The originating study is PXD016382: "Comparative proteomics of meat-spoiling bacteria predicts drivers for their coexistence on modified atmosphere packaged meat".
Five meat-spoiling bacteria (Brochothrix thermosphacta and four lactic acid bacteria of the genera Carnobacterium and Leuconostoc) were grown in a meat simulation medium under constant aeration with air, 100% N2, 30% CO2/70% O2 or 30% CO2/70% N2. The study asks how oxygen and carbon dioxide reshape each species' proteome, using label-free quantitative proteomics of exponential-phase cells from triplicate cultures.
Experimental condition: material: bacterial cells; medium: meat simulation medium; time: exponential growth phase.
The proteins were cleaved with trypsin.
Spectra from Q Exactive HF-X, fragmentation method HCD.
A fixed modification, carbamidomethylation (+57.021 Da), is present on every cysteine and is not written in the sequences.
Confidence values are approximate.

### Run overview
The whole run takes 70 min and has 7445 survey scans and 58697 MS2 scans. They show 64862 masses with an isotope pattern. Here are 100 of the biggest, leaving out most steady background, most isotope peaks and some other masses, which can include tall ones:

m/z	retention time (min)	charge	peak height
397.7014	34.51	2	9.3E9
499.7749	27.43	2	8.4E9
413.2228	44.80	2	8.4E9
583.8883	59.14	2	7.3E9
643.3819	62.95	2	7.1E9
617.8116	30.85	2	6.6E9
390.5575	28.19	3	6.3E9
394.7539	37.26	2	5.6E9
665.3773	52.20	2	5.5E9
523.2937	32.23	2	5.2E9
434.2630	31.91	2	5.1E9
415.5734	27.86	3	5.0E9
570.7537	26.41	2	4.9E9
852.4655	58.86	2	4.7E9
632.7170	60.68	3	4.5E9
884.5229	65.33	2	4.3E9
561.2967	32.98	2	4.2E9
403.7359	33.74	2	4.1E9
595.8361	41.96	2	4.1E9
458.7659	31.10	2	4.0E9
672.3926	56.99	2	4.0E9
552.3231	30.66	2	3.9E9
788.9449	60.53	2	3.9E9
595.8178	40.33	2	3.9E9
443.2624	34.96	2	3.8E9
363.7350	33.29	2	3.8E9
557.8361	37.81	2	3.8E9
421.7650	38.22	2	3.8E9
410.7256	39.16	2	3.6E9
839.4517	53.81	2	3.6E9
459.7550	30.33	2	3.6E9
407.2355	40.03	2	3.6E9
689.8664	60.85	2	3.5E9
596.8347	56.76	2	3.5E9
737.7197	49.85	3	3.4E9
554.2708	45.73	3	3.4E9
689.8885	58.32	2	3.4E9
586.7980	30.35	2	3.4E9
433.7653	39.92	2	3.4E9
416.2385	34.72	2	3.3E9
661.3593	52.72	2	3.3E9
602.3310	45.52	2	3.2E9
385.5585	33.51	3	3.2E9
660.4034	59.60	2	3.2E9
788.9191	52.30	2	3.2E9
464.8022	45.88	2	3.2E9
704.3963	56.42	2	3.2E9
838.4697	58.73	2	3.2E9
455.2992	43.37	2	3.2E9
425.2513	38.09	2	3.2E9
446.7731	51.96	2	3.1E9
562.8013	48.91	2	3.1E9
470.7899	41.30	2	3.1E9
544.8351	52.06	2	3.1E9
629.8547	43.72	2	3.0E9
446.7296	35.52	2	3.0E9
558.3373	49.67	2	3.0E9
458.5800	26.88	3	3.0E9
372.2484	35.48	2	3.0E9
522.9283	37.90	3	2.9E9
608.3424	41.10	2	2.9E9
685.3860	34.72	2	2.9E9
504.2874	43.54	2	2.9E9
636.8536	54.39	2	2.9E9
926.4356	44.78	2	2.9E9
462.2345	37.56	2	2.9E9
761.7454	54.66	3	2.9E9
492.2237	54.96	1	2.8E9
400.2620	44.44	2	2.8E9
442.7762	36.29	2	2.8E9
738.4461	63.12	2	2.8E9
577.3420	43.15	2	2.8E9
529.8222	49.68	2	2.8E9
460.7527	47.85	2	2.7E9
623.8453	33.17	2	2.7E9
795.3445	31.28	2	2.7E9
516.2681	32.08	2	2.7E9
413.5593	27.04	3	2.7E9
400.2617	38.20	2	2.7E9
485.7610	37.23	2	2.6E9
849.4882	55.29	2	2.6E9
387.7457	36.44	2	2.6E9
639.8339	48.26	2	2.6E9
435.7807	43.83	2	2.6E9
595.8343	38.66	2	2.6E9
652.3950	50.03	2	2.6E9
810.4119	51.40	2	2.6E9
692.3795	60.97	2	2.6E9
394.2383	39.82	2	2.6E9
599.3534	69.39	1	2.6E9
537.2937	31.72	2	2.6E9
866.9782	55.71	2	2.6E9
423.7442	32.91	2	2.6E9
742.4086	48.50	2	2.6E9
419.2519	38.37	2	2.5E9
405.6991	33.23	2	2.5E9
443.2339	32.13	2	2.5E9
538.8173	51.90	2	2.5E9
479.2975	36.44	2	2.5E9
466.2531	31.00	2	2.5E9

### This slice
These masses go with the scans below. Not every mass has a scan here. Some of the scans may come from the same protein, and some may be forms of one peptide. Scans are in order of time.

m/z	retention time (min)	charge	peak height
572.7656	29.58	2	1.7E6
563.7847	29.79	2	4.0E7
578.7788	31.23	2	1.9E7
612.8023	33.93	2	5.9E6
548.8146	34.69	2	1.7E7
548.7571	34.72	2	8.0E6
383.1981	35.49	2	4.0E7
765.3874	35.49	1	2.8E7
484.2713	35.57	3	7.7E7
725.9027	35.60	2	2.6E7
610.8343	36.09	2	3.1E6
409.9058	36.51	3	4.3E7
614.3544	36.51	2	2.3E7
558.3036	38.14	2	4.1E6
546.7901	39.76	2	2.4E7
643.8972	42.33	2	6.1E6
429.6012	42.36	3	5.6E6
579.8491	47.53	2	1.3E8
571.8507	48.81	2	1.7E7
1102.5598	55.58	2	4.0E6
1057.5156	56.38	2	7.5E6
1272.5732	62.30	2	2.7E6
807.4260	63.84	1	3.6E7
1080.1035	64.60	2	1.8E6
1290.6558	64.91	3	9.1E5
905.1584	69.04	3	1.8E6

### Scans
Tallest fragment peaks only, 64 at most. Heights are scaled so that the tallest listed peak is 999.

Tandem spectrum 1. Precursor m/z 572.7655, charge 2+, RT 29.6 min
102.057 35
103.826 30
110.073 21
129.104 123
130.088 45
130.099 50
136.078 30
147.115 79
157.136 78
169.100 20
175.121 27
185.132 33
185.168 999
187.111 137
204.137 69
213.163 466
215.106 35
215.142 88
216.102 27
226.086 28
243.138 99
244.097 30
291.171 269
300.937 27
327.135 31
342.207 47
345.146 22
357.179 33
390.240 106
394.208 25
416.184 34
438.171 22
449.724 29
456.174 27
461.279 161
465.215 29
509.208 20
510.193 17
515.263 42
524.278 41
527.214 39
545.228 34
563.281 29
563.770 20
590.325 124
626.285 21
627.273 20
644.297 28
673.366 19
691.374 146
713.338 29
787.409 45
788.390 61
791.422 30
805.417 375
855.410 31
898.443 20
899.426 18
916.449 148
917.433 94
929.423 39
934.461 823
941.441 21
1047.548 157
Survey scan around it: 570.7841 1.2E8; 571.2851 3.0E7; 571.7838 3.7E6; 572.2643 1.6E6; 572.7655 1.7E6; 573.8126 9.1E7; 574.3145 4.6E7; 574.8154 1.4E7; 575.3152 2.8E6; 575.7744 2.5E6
Interpreted peaks: -
Best candidate: no peptide assigned

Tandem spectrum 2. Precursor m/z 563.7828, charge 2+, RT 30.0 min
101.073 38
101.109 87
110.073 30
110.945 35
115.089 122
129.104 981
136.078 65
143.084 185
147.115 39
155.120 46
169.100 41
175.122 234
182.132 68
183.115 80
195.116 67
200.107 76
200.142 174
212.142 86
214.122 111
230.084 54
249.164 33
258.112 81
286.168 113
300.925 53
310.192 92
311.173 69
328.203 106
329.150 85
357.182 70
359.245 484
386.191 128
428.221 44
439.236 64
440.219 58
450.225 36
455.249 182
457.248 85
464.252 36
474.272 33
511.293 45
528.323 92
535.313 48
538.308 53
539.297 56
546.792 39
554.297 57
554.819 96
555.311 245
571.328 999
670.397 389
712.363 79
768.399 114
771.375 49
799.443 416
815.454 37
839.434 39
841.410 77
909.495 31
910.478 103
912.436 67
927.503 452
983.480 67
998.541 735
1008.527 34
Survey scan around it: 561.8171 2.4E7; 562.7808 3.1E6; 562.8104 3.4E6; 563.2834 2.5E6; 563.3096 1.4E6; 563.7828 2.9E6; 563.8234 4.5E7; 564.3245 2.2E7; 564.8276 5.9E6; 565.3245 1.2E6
Interpreted peaks: 147.115 is y1 +K; 712.363 is y6; 841.410 is y7 +E; 912.436 is y8 +A; 983.480 is y9 +A; 143.084 is b2 +AA; 214.122 is b3 +A; 129.104 is y1-H2O; 115.089 is a2; 101.109 is immonium K
Best candidate: AAAAETTSEFK selected as M+1, toss-up
Protein: Putative LPXTG-motif cell wall anchor domain-containing protein (BTBSAS_50089, A0A2X0SCA9), if the peptide is right

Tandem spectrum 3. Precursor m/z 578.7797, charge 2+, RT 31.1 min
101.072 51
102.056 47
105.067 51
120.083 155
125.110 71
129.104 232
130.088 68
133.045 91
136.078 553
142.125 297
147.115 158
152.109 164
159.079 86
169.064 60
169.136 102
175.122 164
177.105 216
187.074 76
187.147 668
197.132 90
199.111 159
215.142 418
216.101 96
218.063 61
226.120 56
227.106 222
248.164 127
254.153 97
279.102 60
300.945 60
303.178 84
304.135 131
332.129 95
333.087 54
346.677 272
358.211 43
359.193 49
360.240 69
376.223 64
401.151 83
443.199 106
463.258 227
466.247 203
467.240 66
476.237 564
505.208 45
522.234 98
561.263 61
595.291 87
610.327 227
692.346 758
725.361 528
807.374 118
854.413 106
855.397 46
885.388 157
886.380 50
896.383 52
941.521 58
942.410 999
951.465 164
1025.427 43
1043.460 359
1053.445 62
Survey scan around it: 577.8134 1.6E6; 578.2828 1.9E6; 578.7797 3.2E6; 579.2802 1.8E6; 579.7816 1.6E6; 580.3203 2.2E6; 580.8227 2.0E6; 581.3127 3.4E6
Interpreted peaks: 147.115 is y1 +K; 248.164 is y2 +T; 376.223 is y3 +Q; 463.258 is y4 +S; 610.327 is y5 +F; 725.361 is y6 +D; 885.388 is y7 +C; 443.199 is y7(2+); 942.410 is y8 +G; 1043.460 is y9 +T; 522.234 is y9(2+); 215.142 is b2 +LT; 129.104 is y1-H2O; 130.088 is y1-NH3; 358.211 is y3-H2O; 359.193 is y3-NH3; 197.132 is b2-H2O; 254.153 is b3-H2O; 187.147 is a2; 101.072 is immonium Q; 120.083 is immonium F; 133.045 is immonium C(cam)
Best candidate: LTGCDFSQTK, near certain
Protein: Pentapeptide repeat-containing protein (CNY62_04520, A0A291KES3)

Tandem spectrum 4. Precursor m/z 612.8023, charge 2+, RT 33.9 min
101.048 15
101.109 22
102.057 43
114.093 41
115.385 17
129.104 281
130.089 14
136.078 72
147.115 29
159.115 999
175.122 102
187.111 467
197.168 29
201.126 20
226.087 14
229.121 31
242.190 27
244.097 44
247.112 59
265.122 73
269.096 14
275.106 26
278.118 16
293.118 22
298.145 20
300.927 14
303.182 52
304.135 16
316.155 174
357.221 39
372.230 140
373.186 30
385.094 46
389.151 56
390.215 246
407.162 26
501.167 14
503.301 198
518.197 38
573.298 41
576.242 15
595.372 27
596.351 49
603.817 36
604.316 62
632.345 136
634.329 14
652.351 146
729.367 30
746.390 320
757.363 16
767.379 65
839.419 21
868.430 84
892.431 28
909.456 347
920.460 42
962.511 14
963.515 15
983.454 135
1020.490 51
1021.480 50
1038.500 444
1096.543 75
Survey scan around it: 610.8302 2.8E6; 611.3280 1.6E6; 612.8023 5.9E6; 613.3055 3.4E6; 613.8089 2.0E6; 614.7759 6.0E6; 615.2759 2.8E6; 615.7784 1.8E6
Interpreted peaks: 175.122 is y1 +R; 303.182 is y2 +Q; 390.215 is y3 +S; 503.301 is y4 +L; 632.345 is y5 +E; 746.390 is y6 +N; 909.456 is y7 +Y; 1038.500 is y8 +E; 187.111 is b2 +SV; 316.155 is b3 +E; 373.186 is y3-NH3; 729.367 is y6-NH3; 892.431 is y7-NH3; 1020.490 is y8-H2O; 1021.480 is y8-NH3; 298.145 is b3-H2O; 576.242 is b5-NH3; 159.115 is a2; 201.126 is internal LS; 226.087 is internal NE-H2O; 229.121 is internal VE; 244.097 is internal NE; 265.122 is internal EY-CO; 275.106 is internal EY-H2O; 278.118 is internal YN; 293.118 is internal EY; 389.151 is internal EYN-H2O; 407.162 is internal EYN; 102.057 is immonium E; 136.078 is immonium Y
Best candidate: SVEYNELSQR, very likely
Protein: tRNA1(Val) (Adenine(37)-N6)-methyltransferase (trmNF, A0A2X0R151)

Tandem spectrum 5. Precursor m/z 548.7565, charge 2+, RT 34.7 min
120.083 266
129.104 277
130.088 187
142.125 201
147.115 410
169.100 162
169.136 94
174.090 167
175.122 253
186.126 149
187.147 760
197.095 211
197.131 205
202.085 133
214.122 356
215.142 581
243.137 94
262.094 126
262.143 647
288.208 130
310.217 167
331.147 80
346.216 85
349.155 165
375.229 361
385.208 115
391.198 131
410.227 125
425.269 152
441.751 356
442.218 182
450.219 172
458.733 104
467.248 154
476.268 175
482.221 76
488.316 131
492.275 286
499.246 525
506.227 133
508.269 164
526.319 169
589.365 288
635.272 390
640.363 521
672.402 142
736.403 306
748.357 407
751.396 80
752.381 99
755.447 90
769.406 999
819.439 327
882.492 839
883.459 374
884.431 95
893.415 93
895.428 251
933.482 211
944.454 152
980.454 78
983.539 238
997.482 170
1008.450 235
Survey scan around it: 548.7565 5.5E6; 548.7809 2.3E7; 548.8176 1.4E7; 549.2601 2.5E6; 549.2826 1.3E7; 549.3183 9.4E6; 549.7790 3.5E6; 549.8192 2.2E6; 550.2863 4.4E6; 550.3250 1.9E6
Interpreted peaks: 175.122 is y1 +R; 391.198 is y3 +SE; 506.227 is y4 +D; 635.272 is y5 +E; 748.357 is y6 +I; 895.428 is y7 +F; 202.085 is b2 +NS; 349.155 is b3 +F; 331.147 is b3-H2O; 174.090 is a2; 120.083 is immonium F
Best candidate: NSFIEDSER, very likely
Protein: Putative membrane protease (yhaJ, A0A1D2JT79)

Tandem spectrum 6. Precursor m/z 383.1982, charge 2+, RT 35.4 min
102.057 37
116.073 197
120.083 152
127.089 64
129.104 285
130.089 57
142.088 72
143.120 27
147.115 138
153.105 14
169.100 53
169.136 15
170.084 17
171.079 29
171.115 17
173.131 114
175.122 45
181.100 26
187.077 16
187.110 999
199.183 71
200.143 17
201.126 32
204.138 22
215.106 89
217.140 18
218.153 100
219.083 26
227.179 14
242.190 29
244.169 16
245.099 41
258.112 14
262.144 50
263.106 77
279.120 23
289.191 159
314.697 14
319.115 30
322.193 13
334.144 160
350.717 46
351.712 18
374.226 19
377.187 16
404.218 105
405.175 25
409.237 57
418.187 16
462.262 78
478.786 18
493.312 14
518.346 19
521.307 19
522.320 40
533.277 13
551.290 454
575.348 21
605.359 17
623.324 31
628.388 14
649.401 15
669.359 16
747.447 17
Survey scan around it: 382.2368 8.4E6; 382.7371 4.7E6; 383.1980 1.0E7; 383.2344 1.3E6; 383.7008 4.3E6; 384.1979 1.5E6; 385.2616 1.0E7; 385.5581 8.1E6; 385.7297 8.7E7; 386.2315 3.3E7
Interpreted peaks: 147.115 is y1 +K; 218.153 is y2 +A; 289.191 is y3 +A; 404.218 is y4 +D; 551.290 is y5 +F; 215.106 is b2 +DV; 129.104 is y1-H2O; 130.089 is y1-NH3; 200.143 is y2-H2O; 201.126 is y2-NH3; 533.277 is y5-H2O; 187.110 is a2; 258.112 is internal DAA; 263.106 is internal FD; 334.144 is internal FDA; 120.083 is immonium F
Best candidate: DVFDAAK, very likely
Protein: Glucokinase (glcK, A0A1D2LU08)

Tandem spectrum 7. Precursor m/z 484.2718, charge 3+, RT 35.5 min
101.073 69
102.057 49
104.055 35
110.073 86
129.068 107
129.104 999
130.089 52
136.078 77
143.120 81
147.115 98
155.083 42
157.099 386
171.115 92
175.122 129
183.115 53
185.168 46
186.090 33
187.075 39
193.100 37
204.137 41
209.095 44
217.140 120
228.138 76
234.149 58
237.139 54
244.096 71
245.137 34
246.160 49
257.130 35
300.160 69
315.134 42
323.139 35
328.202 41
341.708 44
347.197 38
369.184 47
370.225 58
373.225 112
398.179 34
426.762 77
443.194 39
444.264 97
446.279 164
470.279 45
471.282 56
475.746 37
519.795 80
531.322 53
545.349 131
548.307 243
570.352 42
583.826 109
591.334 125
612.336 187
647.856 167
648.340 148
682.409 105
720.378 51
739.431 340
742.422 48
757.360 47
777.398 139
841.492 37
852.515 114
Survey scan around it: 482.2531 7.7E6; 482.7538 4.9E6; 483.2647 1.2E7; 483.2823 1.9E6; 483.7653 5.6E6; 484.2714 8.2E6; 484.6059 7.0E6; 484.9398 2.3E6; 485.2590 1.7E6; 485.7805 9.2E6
Interpreted peaks: 175.122 is y1 +R; 246.160 is y2 +A; 446.279 is y4 +TV; 545.349 is y5 +V; 682.409 is y6 +H; 341.708 is y6(2+); 739.431 is y7 +G; 852.515 is y8 +I; 426.762 is y8(2+); 519.795 is y10(2+) +GE; 548.307 is y11(2+) +G; 583.826 is y12(2+) +A; 612.336 is y13(2+) +G; 647.856 is y14(2+) +A; 157.099 is b2 +GV; 228.138 is b3 +A; 328.202 is y3-NH3; 129.104 is a2; 101.073 is internal AG-CO; 129.068 is internal AG; 143.120 is internal VA-CO; 171.115 is internal VA; 186.090 is internal GAG; 187.075 is internal GE; 237.139 is internal HV; 244.096 is internal GGE; 257.130 is internal AGAG; 300.160 is internal GEI; 315.134 is internal AGGE; 102.057 is immonium E; 110.073 is immonium H
Best candidate: GVAGAGGEIGHVTVAR, near certain
Protein: Glucokinase (glcK, A0A1D2LU08)

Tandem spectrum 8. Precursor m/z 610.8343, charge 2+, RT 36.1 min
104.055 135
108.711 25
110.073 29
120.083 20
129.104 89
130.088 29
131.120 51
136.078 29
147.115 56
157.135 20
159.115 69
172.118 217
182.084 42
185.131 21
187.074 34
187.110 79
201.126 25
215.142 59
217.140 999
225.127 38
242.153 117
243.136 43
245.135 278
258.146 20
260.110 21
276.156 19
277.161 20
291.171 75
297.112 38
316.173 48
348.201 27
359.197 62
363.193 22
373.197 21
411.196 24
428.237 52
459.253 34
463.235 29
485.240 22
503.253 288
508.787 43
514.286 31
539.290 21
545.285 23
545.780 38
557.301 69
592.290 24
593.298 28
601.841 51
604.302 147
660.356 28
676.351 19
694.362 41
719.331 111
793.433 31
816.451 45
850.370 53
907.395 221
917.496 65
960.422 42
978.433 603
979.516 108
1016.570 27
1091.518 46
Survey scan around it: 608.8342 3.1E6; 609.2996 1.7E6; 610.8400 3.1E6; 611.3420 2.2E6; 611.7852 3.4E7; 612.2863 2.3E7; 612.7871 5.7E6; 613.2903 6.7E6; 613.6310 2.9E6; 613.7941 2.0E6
Interpreted peaks: 147.115 is y1 +K; 359.197 is y3 +PD; 557.301 is y5 +PT; 694.362 is y6 +H; 793.433 is y7 +V; 979.516 is y8 +W; 242.153 is b2 +IQ; 428.237 is b3 +W; 129.104 is y1-H2O; 130.088 is y1-NH3; 539.290 is y5-H2O; 676.351 is y6-H2O; 545.285 is y9-H2O(2+); 545.780 is y9-NH3(2+); 225.127 is b2-NH3; 110.073 is immonium H
Best candidate: IQWVHPTPDK, very likely
Protein: tRNA1(Val) (Adenine(37)-N6)-methyltransferase (trmNF, A0A2X0R151)
Probable co-eluting peptide: MIAGMDTPDSGK [z=2] - 245.135 is b2; 291.171 is y3; 316.173 is b3; 373.197 is b4; 503.253 is y5; 604.302 is y6; 719.331 is y7; 850.370 is y8; 907.395 is y9; 978.433 is y10; 1091.518 is y11

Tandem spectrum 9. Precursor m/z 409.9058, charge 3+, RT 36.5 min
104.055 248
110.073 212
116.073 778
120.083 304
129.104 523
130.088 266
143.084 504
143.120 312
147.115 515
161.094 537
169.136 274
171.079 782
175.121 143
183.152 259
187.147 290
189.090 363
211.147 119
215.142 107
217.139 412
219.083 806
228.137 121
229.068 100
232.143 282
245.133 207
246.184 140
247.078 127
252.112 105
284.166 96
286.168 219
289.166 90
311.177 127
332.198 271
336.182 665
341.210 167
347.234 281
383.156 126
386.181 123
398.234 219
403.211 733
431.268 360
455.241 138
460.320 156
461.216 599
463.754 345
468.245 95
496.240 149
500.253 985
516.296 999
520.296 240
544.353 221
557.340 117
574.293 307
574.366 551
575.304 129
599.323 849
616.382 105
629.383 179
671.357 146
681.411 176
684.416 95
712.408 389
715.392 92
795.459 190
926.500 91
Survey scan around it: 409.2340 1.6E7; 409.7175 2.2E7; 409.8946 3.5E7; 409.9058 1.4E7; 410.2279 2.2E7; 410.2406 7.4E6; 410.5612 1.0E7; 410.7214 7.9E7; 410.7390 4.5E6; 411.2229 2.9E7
Interpreted peaks: 175.121 is y1 +R; 289.166 is y2 +N; 403.211 is y3 +N; 516.296 is y4 +L; 629.383 is y5 +L; 500.253 is b4; 599.323 is b5 +V; 712.408 is b6 +L; 386.181 is y3-NH3; 684.416 is a6
Best candidate: LRDDVLLNNR, near certain
Protein: Glucokinase (glcK, A0A1D2LU08)
Probable co-eluting peptide: STLMNHIVGQK [z=3] - 147.115 is y1; 189.090 is b2; 332.198 is y3; 431.268 is y4; 544.353 is y5; 681.411 is y6; 795.459 is y7; 926.500 is y8

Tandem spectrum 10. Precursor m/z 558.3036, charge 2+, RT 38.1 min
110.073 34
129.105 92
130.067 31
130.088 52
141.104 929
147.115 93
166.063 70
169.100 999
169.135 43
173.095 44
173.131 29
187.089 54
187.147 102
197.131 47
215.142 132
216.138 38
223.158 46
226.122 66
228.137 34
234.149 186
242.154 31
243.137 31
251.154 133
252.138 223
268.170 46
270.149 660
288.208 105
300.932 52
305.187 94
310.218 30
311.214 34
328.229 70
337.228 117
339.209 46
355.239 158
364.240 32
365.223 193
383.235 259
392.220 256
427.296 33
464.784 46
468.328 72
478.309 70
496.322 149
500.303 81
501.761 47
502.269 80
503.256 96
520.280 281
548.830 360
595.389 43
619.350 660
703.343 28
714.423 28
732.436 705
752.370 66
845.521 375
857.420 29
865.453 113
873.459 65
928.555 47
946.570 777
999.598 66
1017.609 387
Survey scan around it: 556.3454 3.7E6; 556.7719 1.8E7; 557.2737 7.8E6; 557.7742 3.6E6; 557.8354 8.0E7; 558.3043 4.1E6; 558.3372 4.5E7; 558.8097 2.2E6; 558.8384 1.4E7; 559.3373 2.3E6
Interpreted peaks: 288.208 is y2 +LR; 752.370 is y6; 865.453 is y7 +I; 501.761 is y8(2+) +H; 251.154 is b2 +IH; 364.240 is b3 +I; 223.158 is a2; 110.073 is immonium H
Best candidate: IHIYEGDLR, very likely
Protein: tRNA1(Val) (Adenine(37)-N6)-methyltransferase (trmNF, A0A2X0R151)

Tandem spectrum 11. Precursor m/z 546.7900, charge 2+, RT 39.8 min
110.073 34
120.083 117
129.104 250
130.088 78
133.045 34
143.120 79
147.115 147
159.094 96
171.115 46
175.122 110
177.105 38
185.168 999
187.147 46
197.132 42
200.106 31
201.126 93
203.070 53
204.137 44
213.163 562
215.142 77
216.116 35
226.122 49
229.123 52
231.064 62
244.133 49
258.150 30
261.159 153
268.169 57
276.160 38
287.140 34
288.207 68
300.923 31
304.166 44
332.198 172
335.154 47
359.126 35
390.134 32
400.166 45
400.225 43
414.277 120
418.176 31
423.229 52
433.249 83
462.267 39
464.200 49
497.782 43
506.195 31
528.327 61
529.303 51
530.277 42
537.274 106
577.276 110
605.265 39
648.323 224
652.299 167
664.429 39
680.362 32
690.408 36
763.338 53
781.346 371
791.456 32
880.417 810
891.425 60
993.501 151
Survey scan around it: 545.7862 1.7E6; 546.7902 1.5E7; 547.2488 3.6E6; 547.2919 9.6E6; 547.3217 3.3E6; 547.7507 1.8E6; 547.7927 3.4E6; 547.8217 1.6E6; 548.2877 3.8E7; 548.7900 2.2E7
Interpreted peaks: 147.115 is y1 +K; 276.160 is y2 +E; 423.229 is y3 +F; 537.274 is y4 +N; 652.299 is y5 +D; 781.346 is y6 +E; 880.417 is y7 +V; 993.501 is y8 +L; 213.163 is b2 +VL; 129.104 is y1-H2O; 130.088 is y1-NH3; 258.150 is y2-H2O; 763.338 is y6-H2O; 185.168 is a2; 201.126 is internal VE-CO; 229.123 is internal VE; 359.126 is internal EDN; 506.195 is internal EDNF; 120.083 is immonium F
Best candidate: VLVEDNFEK, near certain
Protein: Putative membrane protease (yhaJ, A0A1D2JT79)

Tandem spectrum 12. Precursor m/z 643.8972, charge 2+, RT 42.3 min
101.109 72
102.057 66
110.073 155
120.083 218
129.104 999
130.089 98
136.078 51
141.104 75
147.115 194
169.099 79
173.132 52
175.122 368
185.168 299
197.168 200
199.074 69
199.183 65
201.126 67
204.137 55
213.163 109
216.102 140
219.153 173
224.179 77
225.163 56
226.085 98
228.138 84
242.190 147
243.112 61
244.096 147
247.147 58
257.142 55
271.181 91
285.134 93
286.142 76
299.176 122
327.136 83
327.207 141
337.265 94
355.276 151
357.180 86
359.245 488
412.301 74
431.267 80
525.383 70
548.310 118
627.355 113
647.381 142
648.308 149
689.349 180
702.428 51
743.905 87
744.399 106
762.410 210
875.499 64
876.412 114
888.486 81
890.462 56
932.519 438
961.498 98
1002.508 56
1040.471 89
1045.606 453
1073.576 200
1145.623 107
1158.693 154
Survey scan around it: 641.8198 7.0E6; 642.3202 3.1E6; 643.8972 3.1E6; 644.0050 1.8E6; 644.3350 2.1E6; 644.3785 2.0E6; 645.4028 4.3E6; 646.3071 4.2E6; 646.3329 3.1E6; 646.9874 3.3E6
Interpreted peaks: 147.115 is y1 +K; 548.310 is y6; 647.381 is y7 +V; 762.410 is y8 +D; 875.499 is y9 +I; 932.519 is y10 +G; 1045.606 is y11 +I; 1158.693 is y12 +L; 242.190 is b2 +KL; 355.276 is b3 +I; 412.301 is b4 +G; 525.383 is b5 +I; 129.104 is y1-H2O; 130.089 is y1-NH3; 744.399 is y8-H2O; 224.179 is b2-H2O; 225.163 is b2-NH3; 337.265 is b3-H2O; 101.109 is a1; 216.102 is internal GGT; 286.142 is internal GID
Best candidate: KLIGIDVGGTSVK, near certain
Protein: Glucokinase (glcK, A0A1D2LU08)

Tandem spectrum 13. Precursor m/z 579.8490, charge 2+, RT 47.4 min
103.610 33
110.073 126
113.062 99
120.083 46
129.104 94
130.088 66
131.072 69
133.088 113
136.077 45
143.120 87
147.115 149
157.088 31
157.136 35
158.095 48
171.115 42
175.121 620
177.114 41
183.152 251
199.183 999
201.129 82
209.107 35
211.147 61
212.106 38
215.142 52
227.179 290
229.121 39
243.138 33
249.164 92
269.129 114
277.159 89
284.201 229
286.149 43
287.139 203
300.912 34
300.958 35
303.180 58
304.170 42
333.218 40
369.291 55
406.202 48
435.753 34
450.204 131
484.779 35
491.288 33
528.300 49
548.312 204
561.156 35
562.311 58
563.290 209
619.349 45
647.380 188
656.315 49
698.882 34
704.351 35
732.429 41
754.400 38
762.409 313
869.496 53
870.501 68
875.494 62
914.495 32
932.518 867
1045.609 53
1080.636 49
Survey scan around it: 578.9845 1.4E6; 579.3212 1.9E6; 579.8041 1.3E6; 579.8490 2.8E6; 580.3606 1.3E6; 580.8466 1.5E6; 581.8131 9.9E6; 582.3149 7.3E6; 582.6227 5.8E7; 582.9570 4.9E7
Against scan 12, the neutral mass is about 128.10 Da lighter. The peaks in common include scan 12's y1, y6, y7, y8, y9, y10 and y11. Moved by the same mass: scan 12's b3 to 227.179 (b2 here), b4 to 284.201 (b3 here).
Interpreted peaks: 147.115 is y1 +K; 333.218 is y3 +SV; 491.288 is y5 +GT; 548.312 is y6 +G; 647.380 is y7 +V; 762.409 is y8 +D; 875.494 is y9 +I; 932.518 is y10 +G; 1045.609 is y11 +I; 227.179 is b2 +LI; 284.201 is b3 +G; 129.104 is y1-H2O; 130.088 is y1-NH3; 199.183 is a2; 143.120 is internal IG-CO; 171.115 is internal IG; 229.121 is internal ID
Best candidate: LIGIDVGGTSVK, near certain
Protein: Glucokinase (glcK, A0A1D2LU08)

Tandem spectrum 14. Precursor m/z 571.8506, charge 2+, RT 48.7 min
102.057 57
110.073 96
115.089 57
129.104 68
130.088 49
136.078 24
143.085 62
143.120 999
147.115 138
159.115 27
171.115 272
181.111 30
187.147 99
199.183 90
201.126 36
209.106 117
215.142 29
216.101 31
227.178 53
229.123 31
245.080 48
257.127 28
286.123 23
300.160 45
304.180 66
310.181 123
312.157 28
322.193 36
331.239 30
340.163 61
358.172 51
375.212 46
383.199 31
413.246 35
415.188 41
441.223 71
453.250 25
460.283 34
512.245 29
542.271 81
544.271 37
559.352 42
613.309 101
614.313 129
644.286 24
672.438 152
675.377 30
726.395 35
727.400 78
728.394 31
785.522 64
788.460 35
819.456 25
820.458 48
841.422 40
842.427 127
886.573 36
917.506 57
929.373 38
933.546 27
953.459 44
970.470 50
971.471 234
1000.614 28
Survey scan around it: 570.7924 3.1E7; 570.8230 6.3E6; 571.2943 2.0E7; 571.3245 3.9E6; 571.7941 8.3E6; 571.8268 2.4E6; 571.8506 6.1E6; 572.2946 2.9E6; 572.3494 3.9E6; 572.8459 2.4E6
Interpreted peaks: 147.115 is y1 +K; 331.239 is y3 +AI; 460.283 is y4 +E; 559.352 is y5 +V; 672.438 is y6 +L; 785.522 is y7 +I; 886.573 is y8 +T; 1000.614 is y9 +N; 143.085 is b2 +AA; 257.127 is b3 +N; 358.172 is b4 +T; 129.104 is y1-H2O; 130.088 is y1-NH3; 340.163 is b4-H2O; 453.250 is b5-H2O; 115.089 is a2; 102.057 is immonium E
Best candidate: AANTILVEAIK, near certain
Protein: tRNA1(Val) (Adenine(37)-N6)-methyltransferase (trmNF, A0A2X0R151)
Probable co-eluting peptide: GIEDIATMYK [z=2] - 171.115 is b2; 300.160 is b3; 310.181 is y2; 415.188 is b4; 441.223 is y3; 542.271 is y4; 613.309 is y5; 726.395 is y6; 841.422 is y7; 970.470 is y8

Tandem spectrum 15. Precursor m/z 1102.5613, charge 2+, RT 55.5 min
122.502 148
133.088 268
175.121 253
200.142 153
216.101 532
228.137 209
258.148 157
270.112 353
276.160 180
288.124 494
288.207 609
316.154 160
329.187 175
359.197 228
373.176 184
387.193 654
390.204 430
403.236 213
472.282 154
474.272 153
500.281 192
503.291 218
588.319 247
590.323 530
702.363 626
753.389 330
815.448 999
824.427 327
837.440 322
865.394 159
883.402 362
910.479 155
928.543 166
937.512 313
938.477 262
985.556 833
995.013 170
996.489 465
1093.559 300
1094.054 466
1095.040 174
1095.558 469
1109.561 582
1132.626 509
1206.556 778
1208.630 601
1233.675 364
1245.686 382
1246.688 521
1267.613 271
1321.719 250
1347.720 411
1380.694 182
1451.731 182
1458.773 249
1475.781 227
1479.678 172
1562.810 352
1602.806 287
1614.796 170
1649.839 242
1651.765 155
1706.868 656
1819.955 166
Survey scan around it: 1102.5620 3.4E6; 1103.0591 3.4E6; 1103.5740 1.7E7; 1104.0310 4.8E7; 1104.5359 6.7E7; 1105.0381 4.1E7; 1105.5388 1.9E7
Interpreted peaks: 276.160 is y2 +EK; 390.204 is y3 +N; 503.291 is y4 +L; 590.323 is y5 +S; 753.389 is y6 +Y; 824.427 is y7 +A; 937.512 is y8 +I; 1109.561 is y10 +GD; 1208.630 is y11 +V; 1321.719 is y12 +I; 1458.773 is y13 +H; 837.440 is y16(2+) +AGS; 938.477 is y18(2+) +SD; 995.013 is y19(2+) +I; 216.101 is b2 +TN; 329.187 is b3 +I; 883.402 is b9; 996.489 is b10 +I; 1095.558 is b11 +V; 1267.613 is b13 +GD; 1380.694 is b14 +I; 1451.731 is b15 +A; 1614.796 is b16 +Y; 258.148 is y2-H2O; 373.176 is y3-NH3; 865.394 is b9-H2O; 1093.559 is p-H2O(2+); 1094.054 is p-NH3(2+); 316.154 is internal ISD; 387.193 is internal ISDA
Best candidate: TNISDAGSHIVGDIAYSLNEK, near certain
Protein: Glucokinase (glcK, A0A1D2LU08)

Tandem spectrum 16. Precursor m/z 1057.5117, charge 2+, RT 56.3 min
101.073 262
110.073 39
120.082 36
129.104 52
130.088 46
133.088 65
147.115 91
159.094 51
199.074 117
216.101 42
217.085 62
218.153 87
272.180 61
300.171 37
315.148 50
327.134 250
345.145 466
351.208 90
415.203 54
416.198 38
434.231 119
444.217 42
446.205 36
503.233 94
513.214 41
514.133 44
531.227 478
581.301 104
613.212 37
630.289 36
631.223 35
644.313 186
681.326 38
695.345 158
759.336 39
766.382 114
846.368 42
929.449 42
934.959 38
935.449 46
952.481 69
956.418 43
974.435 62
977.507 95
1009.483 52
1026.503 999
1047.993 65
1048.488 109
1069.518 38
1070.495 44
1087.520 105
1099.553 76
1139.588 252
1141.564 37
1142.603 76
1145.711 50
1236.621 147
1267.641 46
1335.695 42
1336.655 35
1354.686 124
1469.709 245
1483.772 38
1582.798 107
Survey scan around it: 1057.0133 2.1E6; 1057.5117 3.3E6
Interpreted peaks: 147.115 is y1 +K; 218.153 is y2 +A; 434.231 is y4 +SE; 581.301 is y5 +F; 695.345 is y6 +N; 766.382 is y7 +A; 929.449 is y8 +Y; 1026.503 is y9 +P; 1139.588 is y10 +L; 1267.641 is y11 +Q; 1354.686 is y12 +S; 1469.709 is y13 +D; 1582.798 is y14 +I; 217.085 is b2 +DT; 345.145 is b3 +Q; 531.227 is b4 +W; 644.313 is b5 +I; 759.336 is b6 +D; 846.368 is b7 +S; 974.435 is b8 +Q; 1087.520 is b9 +L; 129.104 is y1-H2O; 130.088 is y1-NH3; 1009.483 is y9-NH3; 199.074 is b2-H2O; 327.134 is b3-H2O; 513.214 is b4-H2O; 956.418 is b8-H2O; 1069.518 is b9-H2O; 1070.495 is b9-NH3; 503.233 is a4; 1048.488 is p-NH3(2+); 216.101 is internal SQ; 315.148 is internal QW; 415.203 is internal WID; 416.198 is internal TQW; 444.217 is internal IDSQ; 101.073 is immonium Q; 120.082 is immonium F; 159.094 is immonium W
Best candidate: DTQWIDSQLPYANFSEAK selected as M+1, near certain
Protein: Pentapeptide repeat-containing protein (CNY62_04520, A0A291KES3)

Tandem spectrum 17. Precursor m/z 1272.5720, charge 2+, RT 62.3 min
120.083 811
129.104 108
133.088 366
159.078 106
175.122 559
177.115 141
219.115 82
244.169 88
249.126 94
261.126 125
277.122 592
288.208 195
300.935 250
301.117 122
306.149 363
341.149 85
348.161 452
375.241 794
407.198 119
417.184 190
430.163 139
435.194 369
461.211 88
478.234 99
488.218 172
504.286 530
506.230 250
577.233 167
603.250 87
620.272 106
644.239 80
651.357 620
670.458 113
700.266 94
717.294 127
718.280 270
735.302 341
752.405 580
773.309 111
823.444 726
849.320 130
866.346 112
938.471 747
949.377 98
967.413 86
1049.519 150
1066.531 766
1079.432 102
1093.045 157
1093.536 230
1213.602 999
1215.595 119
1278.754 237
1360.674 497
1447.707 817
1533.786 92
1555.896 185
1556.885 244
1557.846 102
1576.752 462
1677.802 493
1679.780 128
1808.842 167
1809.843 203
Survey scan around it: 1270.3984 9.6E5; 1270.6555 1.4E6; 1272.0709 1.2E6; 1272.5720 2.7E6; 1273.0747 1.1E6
Interpreted peaks: 175.122 is y1 +R; 288.208 is y2 +I; 375.241 is y3 +S; 504.286 is y4 +E; 651.357 is y5 +F; 752.405 is y6 +T; 823.444 is y7 +A; 938.471 is y8 +D; 1066.531 is y9 +Q; 1213.602 is y10 +F; 1360.674 is y11 +F; 1447.707 is y12 +S; 1576.752 is y13 +E; 1677.802 is y14 +T; 1808.842 is y15 +M; 159.078 is b2 +SA; 306.149 is b3 +F; 435.194 is b4 +E; 506.230 is b5 +A; 620.272 is b6 +N; 735.302 is b7 +D; 866.346 is b8 +M; 417.184 is b4-H2O; 488.218 is b5-H2O; 603.250 is b6-NH3; 717.294 is b7-H2O; 718.280 is b7-NH3; 849.320 is b8-NH3; 949.377 is b9-H2O; 407.198 is a4; 478.234 is a5; 219.115 is internal AF; 249.126 is internal TF; 277.122 is internal FE; 301.117 is internal AND; 348.161 is internal AFE; 430.163 is internal EAND; 120.083 is immonium F; 1809.843 is y15 iso1
Best candidate: SAFEANDMTESFFQDATFESIR selected as M+1, near certain
Protein: Pentapeptide repeat-containing protein (CNY62_04520, A0A291KES3)

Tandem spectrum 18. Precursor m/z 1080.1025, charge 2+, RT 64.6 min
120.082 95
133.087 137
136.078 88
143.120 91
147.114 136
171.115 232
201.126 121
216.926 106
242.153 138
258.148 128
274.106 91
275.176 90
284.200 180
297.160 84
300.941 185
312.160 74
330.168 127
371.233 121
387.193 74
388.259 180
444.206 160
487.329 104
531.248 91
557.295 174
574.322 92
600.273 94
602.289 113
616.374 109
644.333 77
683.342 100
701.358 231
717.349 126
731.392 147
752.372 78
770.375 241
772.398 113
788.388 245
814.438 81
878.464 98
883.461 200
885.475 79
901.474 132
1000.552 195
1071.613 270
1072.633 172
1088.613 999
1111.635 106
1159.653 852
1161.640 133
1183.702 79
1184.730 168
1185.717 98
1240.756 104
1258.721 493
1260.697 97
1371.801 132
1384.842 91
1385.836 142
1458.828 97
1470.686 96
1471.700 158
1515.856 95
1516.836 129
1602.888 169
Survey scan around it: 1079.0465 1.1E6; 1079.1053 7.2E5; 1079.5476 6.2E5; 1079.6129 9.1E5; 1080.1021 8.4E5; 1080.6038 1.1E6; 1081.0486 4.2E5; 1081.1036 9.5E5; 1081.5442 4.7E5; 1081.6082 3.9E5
Interpreted peaks: 147.114 is y1 +K; 275.176 is y2 +Q; 388.259 is y3 +L; 487.329 is y4 +V; 616.374 is y5 +E; 878.464 is y7 +FD; 1088.613 is y9 +PL; 1159.653 is y10 +A; 1258.721 is y11 +V; 1371.801 is y12 +L; 1458.828 is y13 +S; 1515.856 is y14 +G; 1602.888 is y15 +S; 171.115 is b2 +AV; 284.200 is b3 +I; 371.233 is b4 +S; 557.295 is b6 +GE; 644.333 is b7 +S; 701.358 is b8 +G; 788.388 is b9 +S; 901.474 is b10 +L; 1000.552 is b11 +V; 258.148 is y2-NH3; 683.342 is b8-H2O; 770.375 is b9-H2O; 883.461 is b10-H2O; 143.120 is a2; 201.126 is internal IS; 242.153 is internal LQ; 274.106 is internal SGE; 387.193 is internal ISGE; 602.289 is internal PLFDE; 120.082 is immonium F
Best candidate: AVISGESGSLVAPLFDEVLQK, near certain
Protein: Putative LPXTG-motif cell wall anchor domain-containing protein (BTBSAS_50089, A0A2X0SCA9)

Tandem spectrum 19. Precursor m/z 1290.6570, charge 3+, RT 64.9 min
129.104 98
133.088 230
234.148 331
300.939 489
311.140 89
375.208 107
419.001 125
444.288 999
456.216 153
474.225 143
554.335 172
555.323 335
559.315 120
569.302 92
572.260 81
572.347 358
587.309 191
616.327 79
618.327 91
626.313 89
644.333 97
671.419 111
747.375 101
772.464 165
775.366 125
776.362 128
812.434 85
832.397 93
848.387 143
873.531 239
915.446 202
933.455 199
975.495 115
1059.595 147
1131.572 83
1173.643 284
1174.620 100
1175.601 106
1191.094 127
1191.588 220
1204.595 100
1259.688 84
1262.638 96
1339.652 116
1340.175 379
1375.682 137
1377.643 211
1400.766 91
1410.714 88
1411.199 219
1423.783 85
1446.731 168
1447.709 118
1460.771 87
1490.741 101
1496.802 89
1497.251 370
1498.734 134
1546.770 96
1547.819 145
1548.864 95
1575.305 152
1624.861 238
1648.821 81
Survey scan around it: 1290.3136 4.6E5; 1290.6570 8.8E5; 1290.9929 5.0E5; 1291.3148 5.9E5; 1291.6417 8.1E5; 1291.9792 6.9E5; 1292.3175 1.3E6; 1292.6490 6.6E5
Interpreted peaks: 234.148 is y2 +SK; 444.288 is y4 +PI; 572.347 is y5 +Q; 671.419 is y6 +V; 772.464 is y7 +T; 1059.595 is y9 +WT; 1173.643 is y10 +N; 1400.766 is y12 +NL; 1547.819 is y13 +F; 474.225 is b5; 587.309 is b6 +I; 644.333 is b7 +G; 775.366 is b8 +M; 832.397 is b9 +G; 933.455 is b10 +T; 129.104 is y1-H2O; 554.335 is y5-H2O; 555.323 is y5-NH3; 456.216 is b5-H2O; 569.302 is b6-H2O; 626.313 is b7-H2O; 915.446 is b10-H2O; 559.315 is a6; 747.375 is a8; 375.208 is internal FNL; 776.362 is b8 iso1
Best candidate: SDITGIGMGTPGSINYTDGTVVNAFNLNWTTVQPISK selected as M+1, toss-up or SDITGIGMGTPGSIN[Deamidated]YTDGTVVNAFNLNWTTVQPISK, long shot or SDITGIGMGTPGSINYTDGTVVN[Deamidated]AFNLNWTTVQPISK, long shot
Either deamidation, or the instrument picked a heavier isotope.
Protein: Glucokinase (glcK, A0A1D2LU08)

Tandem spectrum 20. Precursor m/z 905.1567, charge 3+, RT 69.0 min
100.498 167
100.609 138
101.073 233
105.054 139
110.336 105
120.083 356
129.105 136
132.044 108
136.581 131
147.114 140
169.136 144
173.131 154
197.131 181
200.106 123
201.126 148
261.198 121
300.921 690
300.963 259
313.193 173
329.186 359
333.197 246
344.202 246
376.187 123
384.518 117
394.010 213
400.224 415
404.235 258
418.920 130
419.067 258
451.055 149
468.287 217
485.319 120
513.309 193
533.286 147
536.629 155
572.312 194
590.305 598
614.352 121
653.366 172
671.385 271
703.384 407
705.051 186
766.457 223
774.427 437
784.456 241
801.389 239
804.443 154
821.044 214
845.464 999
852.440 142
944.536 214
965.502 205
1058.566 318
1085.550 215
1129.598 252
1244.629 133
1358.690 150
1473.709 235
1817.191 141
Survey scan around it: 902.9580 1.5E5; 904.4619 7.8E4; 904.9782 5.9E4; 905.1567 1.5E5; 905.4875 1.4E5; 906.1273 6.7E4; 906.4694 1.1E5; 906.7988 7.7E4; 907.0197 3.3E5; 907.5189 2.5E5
Interpreted peaks: 147.114 is y1 +K; 333.197 is y2 +W; 404.235 is y3 +A; 533.286 is y4 +E; 590.305 is y5 +G; 703.384 is y6 +L; 774.427 is y7 +A; 845.464 is y8 +A; 944.536 is y9 +V; 1058.566 is y10 +N; 1129.598 is y11 +A; 1244.629 is y12 +D; 1358.690 is y13 +N; 1473.709 is y14 +D; 965.502 is y18(2+); 201.126 is b2 +SL; 329.186 is b3 +Q; 400.224 is b4 +A; 513.309 is b5 +L; 614.352 is b6 +T; 671.385 is b7 +G; 784.456 is b8 +L; 129.105 is y1-H2O; 653.366 is b7-H2O; 766.457 is b8-H2O; 173.131 is a2; 169.136 is internal PV-CO; 197.131 is internal PV; 200.106 is internal QA; 313.193 is internal LQA; 344.202 is internal PVF; 572.312 is internal PVFLD; 101.073 is immonium Q; 120.083 is immonium F
Best candidate: SLQALTGLPVFLDNDANVAALGEAWK, near certain
Protein: Glucokinase (glcK, A0A1D2LU08)

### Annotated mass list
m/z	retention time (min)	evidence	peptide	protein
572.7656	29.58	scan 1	unknown	-
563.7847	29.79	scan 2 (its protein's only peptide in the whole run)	AAAAETTSEFK selected as M+1 (uncertain)	Putative LPXTG-motif cell wall anchor domain-containing protein (A0A2X0SCA9), if the peptide is right (rests on one peptide)
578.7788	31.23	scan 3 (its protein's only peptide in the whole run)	LTGCDFSQTK	Pentapeptide repeat-containing protein (A0A291KES3) (rests on one peptide)
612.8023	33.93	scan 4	SVEYNELSQR	trmNF
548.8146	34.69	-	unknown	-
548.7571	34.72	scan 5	NSFIEDSER	yhaJ
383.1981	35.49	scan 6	DVFDAAK	glcK
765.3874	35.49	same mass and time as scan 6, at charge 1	DVFDAAK	glcK
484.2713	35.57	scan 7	GVAGAGGEIGHVTVAR	glcK
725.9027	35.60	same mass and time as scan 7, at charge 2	GVAGAGGEIGHVTVAR	glcK
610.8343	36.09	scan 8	IQWVHPTPDK	trmNF
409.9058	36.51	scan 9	LRDDVLLNNR	glcK
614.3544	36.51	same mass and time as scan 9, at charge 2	LRDDVLLNNR	glcK
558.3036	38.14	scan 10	IHIYEGDLR	trmNF
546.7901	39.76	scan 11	VLVEDNFEK	yhaJ
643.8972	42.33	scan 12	KLIGIDVGGTSVK	glcK
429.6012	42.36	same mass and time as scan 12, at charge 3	KLIGIDVGGTSVK	glcK
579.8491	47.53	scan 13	LIGIDVGGTSVK	glcK
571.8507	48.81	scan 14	AANTILVEAIK	trmNF
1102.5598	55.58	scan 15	TNISDAGSHIVGDIAYSLNEK	glcK
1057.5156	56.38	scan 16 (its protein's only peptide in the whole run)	DTQWIDSQLPYANFSEAK selected as M+1	Pentapeptide repeat-containing protein (A0A291KES3) (rests on one peptide)
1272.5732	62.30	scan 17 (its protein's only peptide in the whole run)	SAFEANDMTESFFQDATFESIR selected as M+1	Pentapeptide repeat-containing protein (A0A291KES3) (rests on one peptide)
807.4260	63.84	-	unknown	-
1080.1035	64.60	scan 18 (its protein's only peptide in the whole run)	AVISGESGSLVAPLFDEVLQK	Putative LPXTG-motif cell wall anchor domain-containing protein (A0A2X0SCA9) (rests on one peptide)
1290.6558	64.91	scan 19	SDITGIGMGTPGSINYTDGTVVNAFNLNWTTVQPISK selected as M+1 (uncertain)	glcK
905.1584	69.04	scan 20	SLQALTGLPVFLDNDANVAALGEAWK	glcK

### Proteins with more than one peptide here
- Scans 3, 16 and 17: 3 peptides of Pentapeptide repeat-containing protein (CNY62_04520, A0A291KES3). These scans cover residues 111-128, 132-153 and 159-168 of its 212 residues.
- Scans 4, 8, 10 and 14: 4 peptides of tRNA1(Val) (Adenine(37)-N6)-methyltransferase (trmNF, A0A2X0R151). These scans cover residues 88-106 and 195-215 of its 247 residues.
- Scans 5 and 11: 2 peptides of Putative membrane protease (yhaJ, A0A1D2JT79). These scans cover residues 161-169 and 173-181 of its 184 residues.
- Scans 6, 7, 9, 12, 13, 15, 19 and 20: 8 peptides of Glucokinase (glcK, A0A1D2LU08). These scans cover residues 4-16, 34-54, 63-125, 156-171, 211-220 and 225-231 of its 321 residues.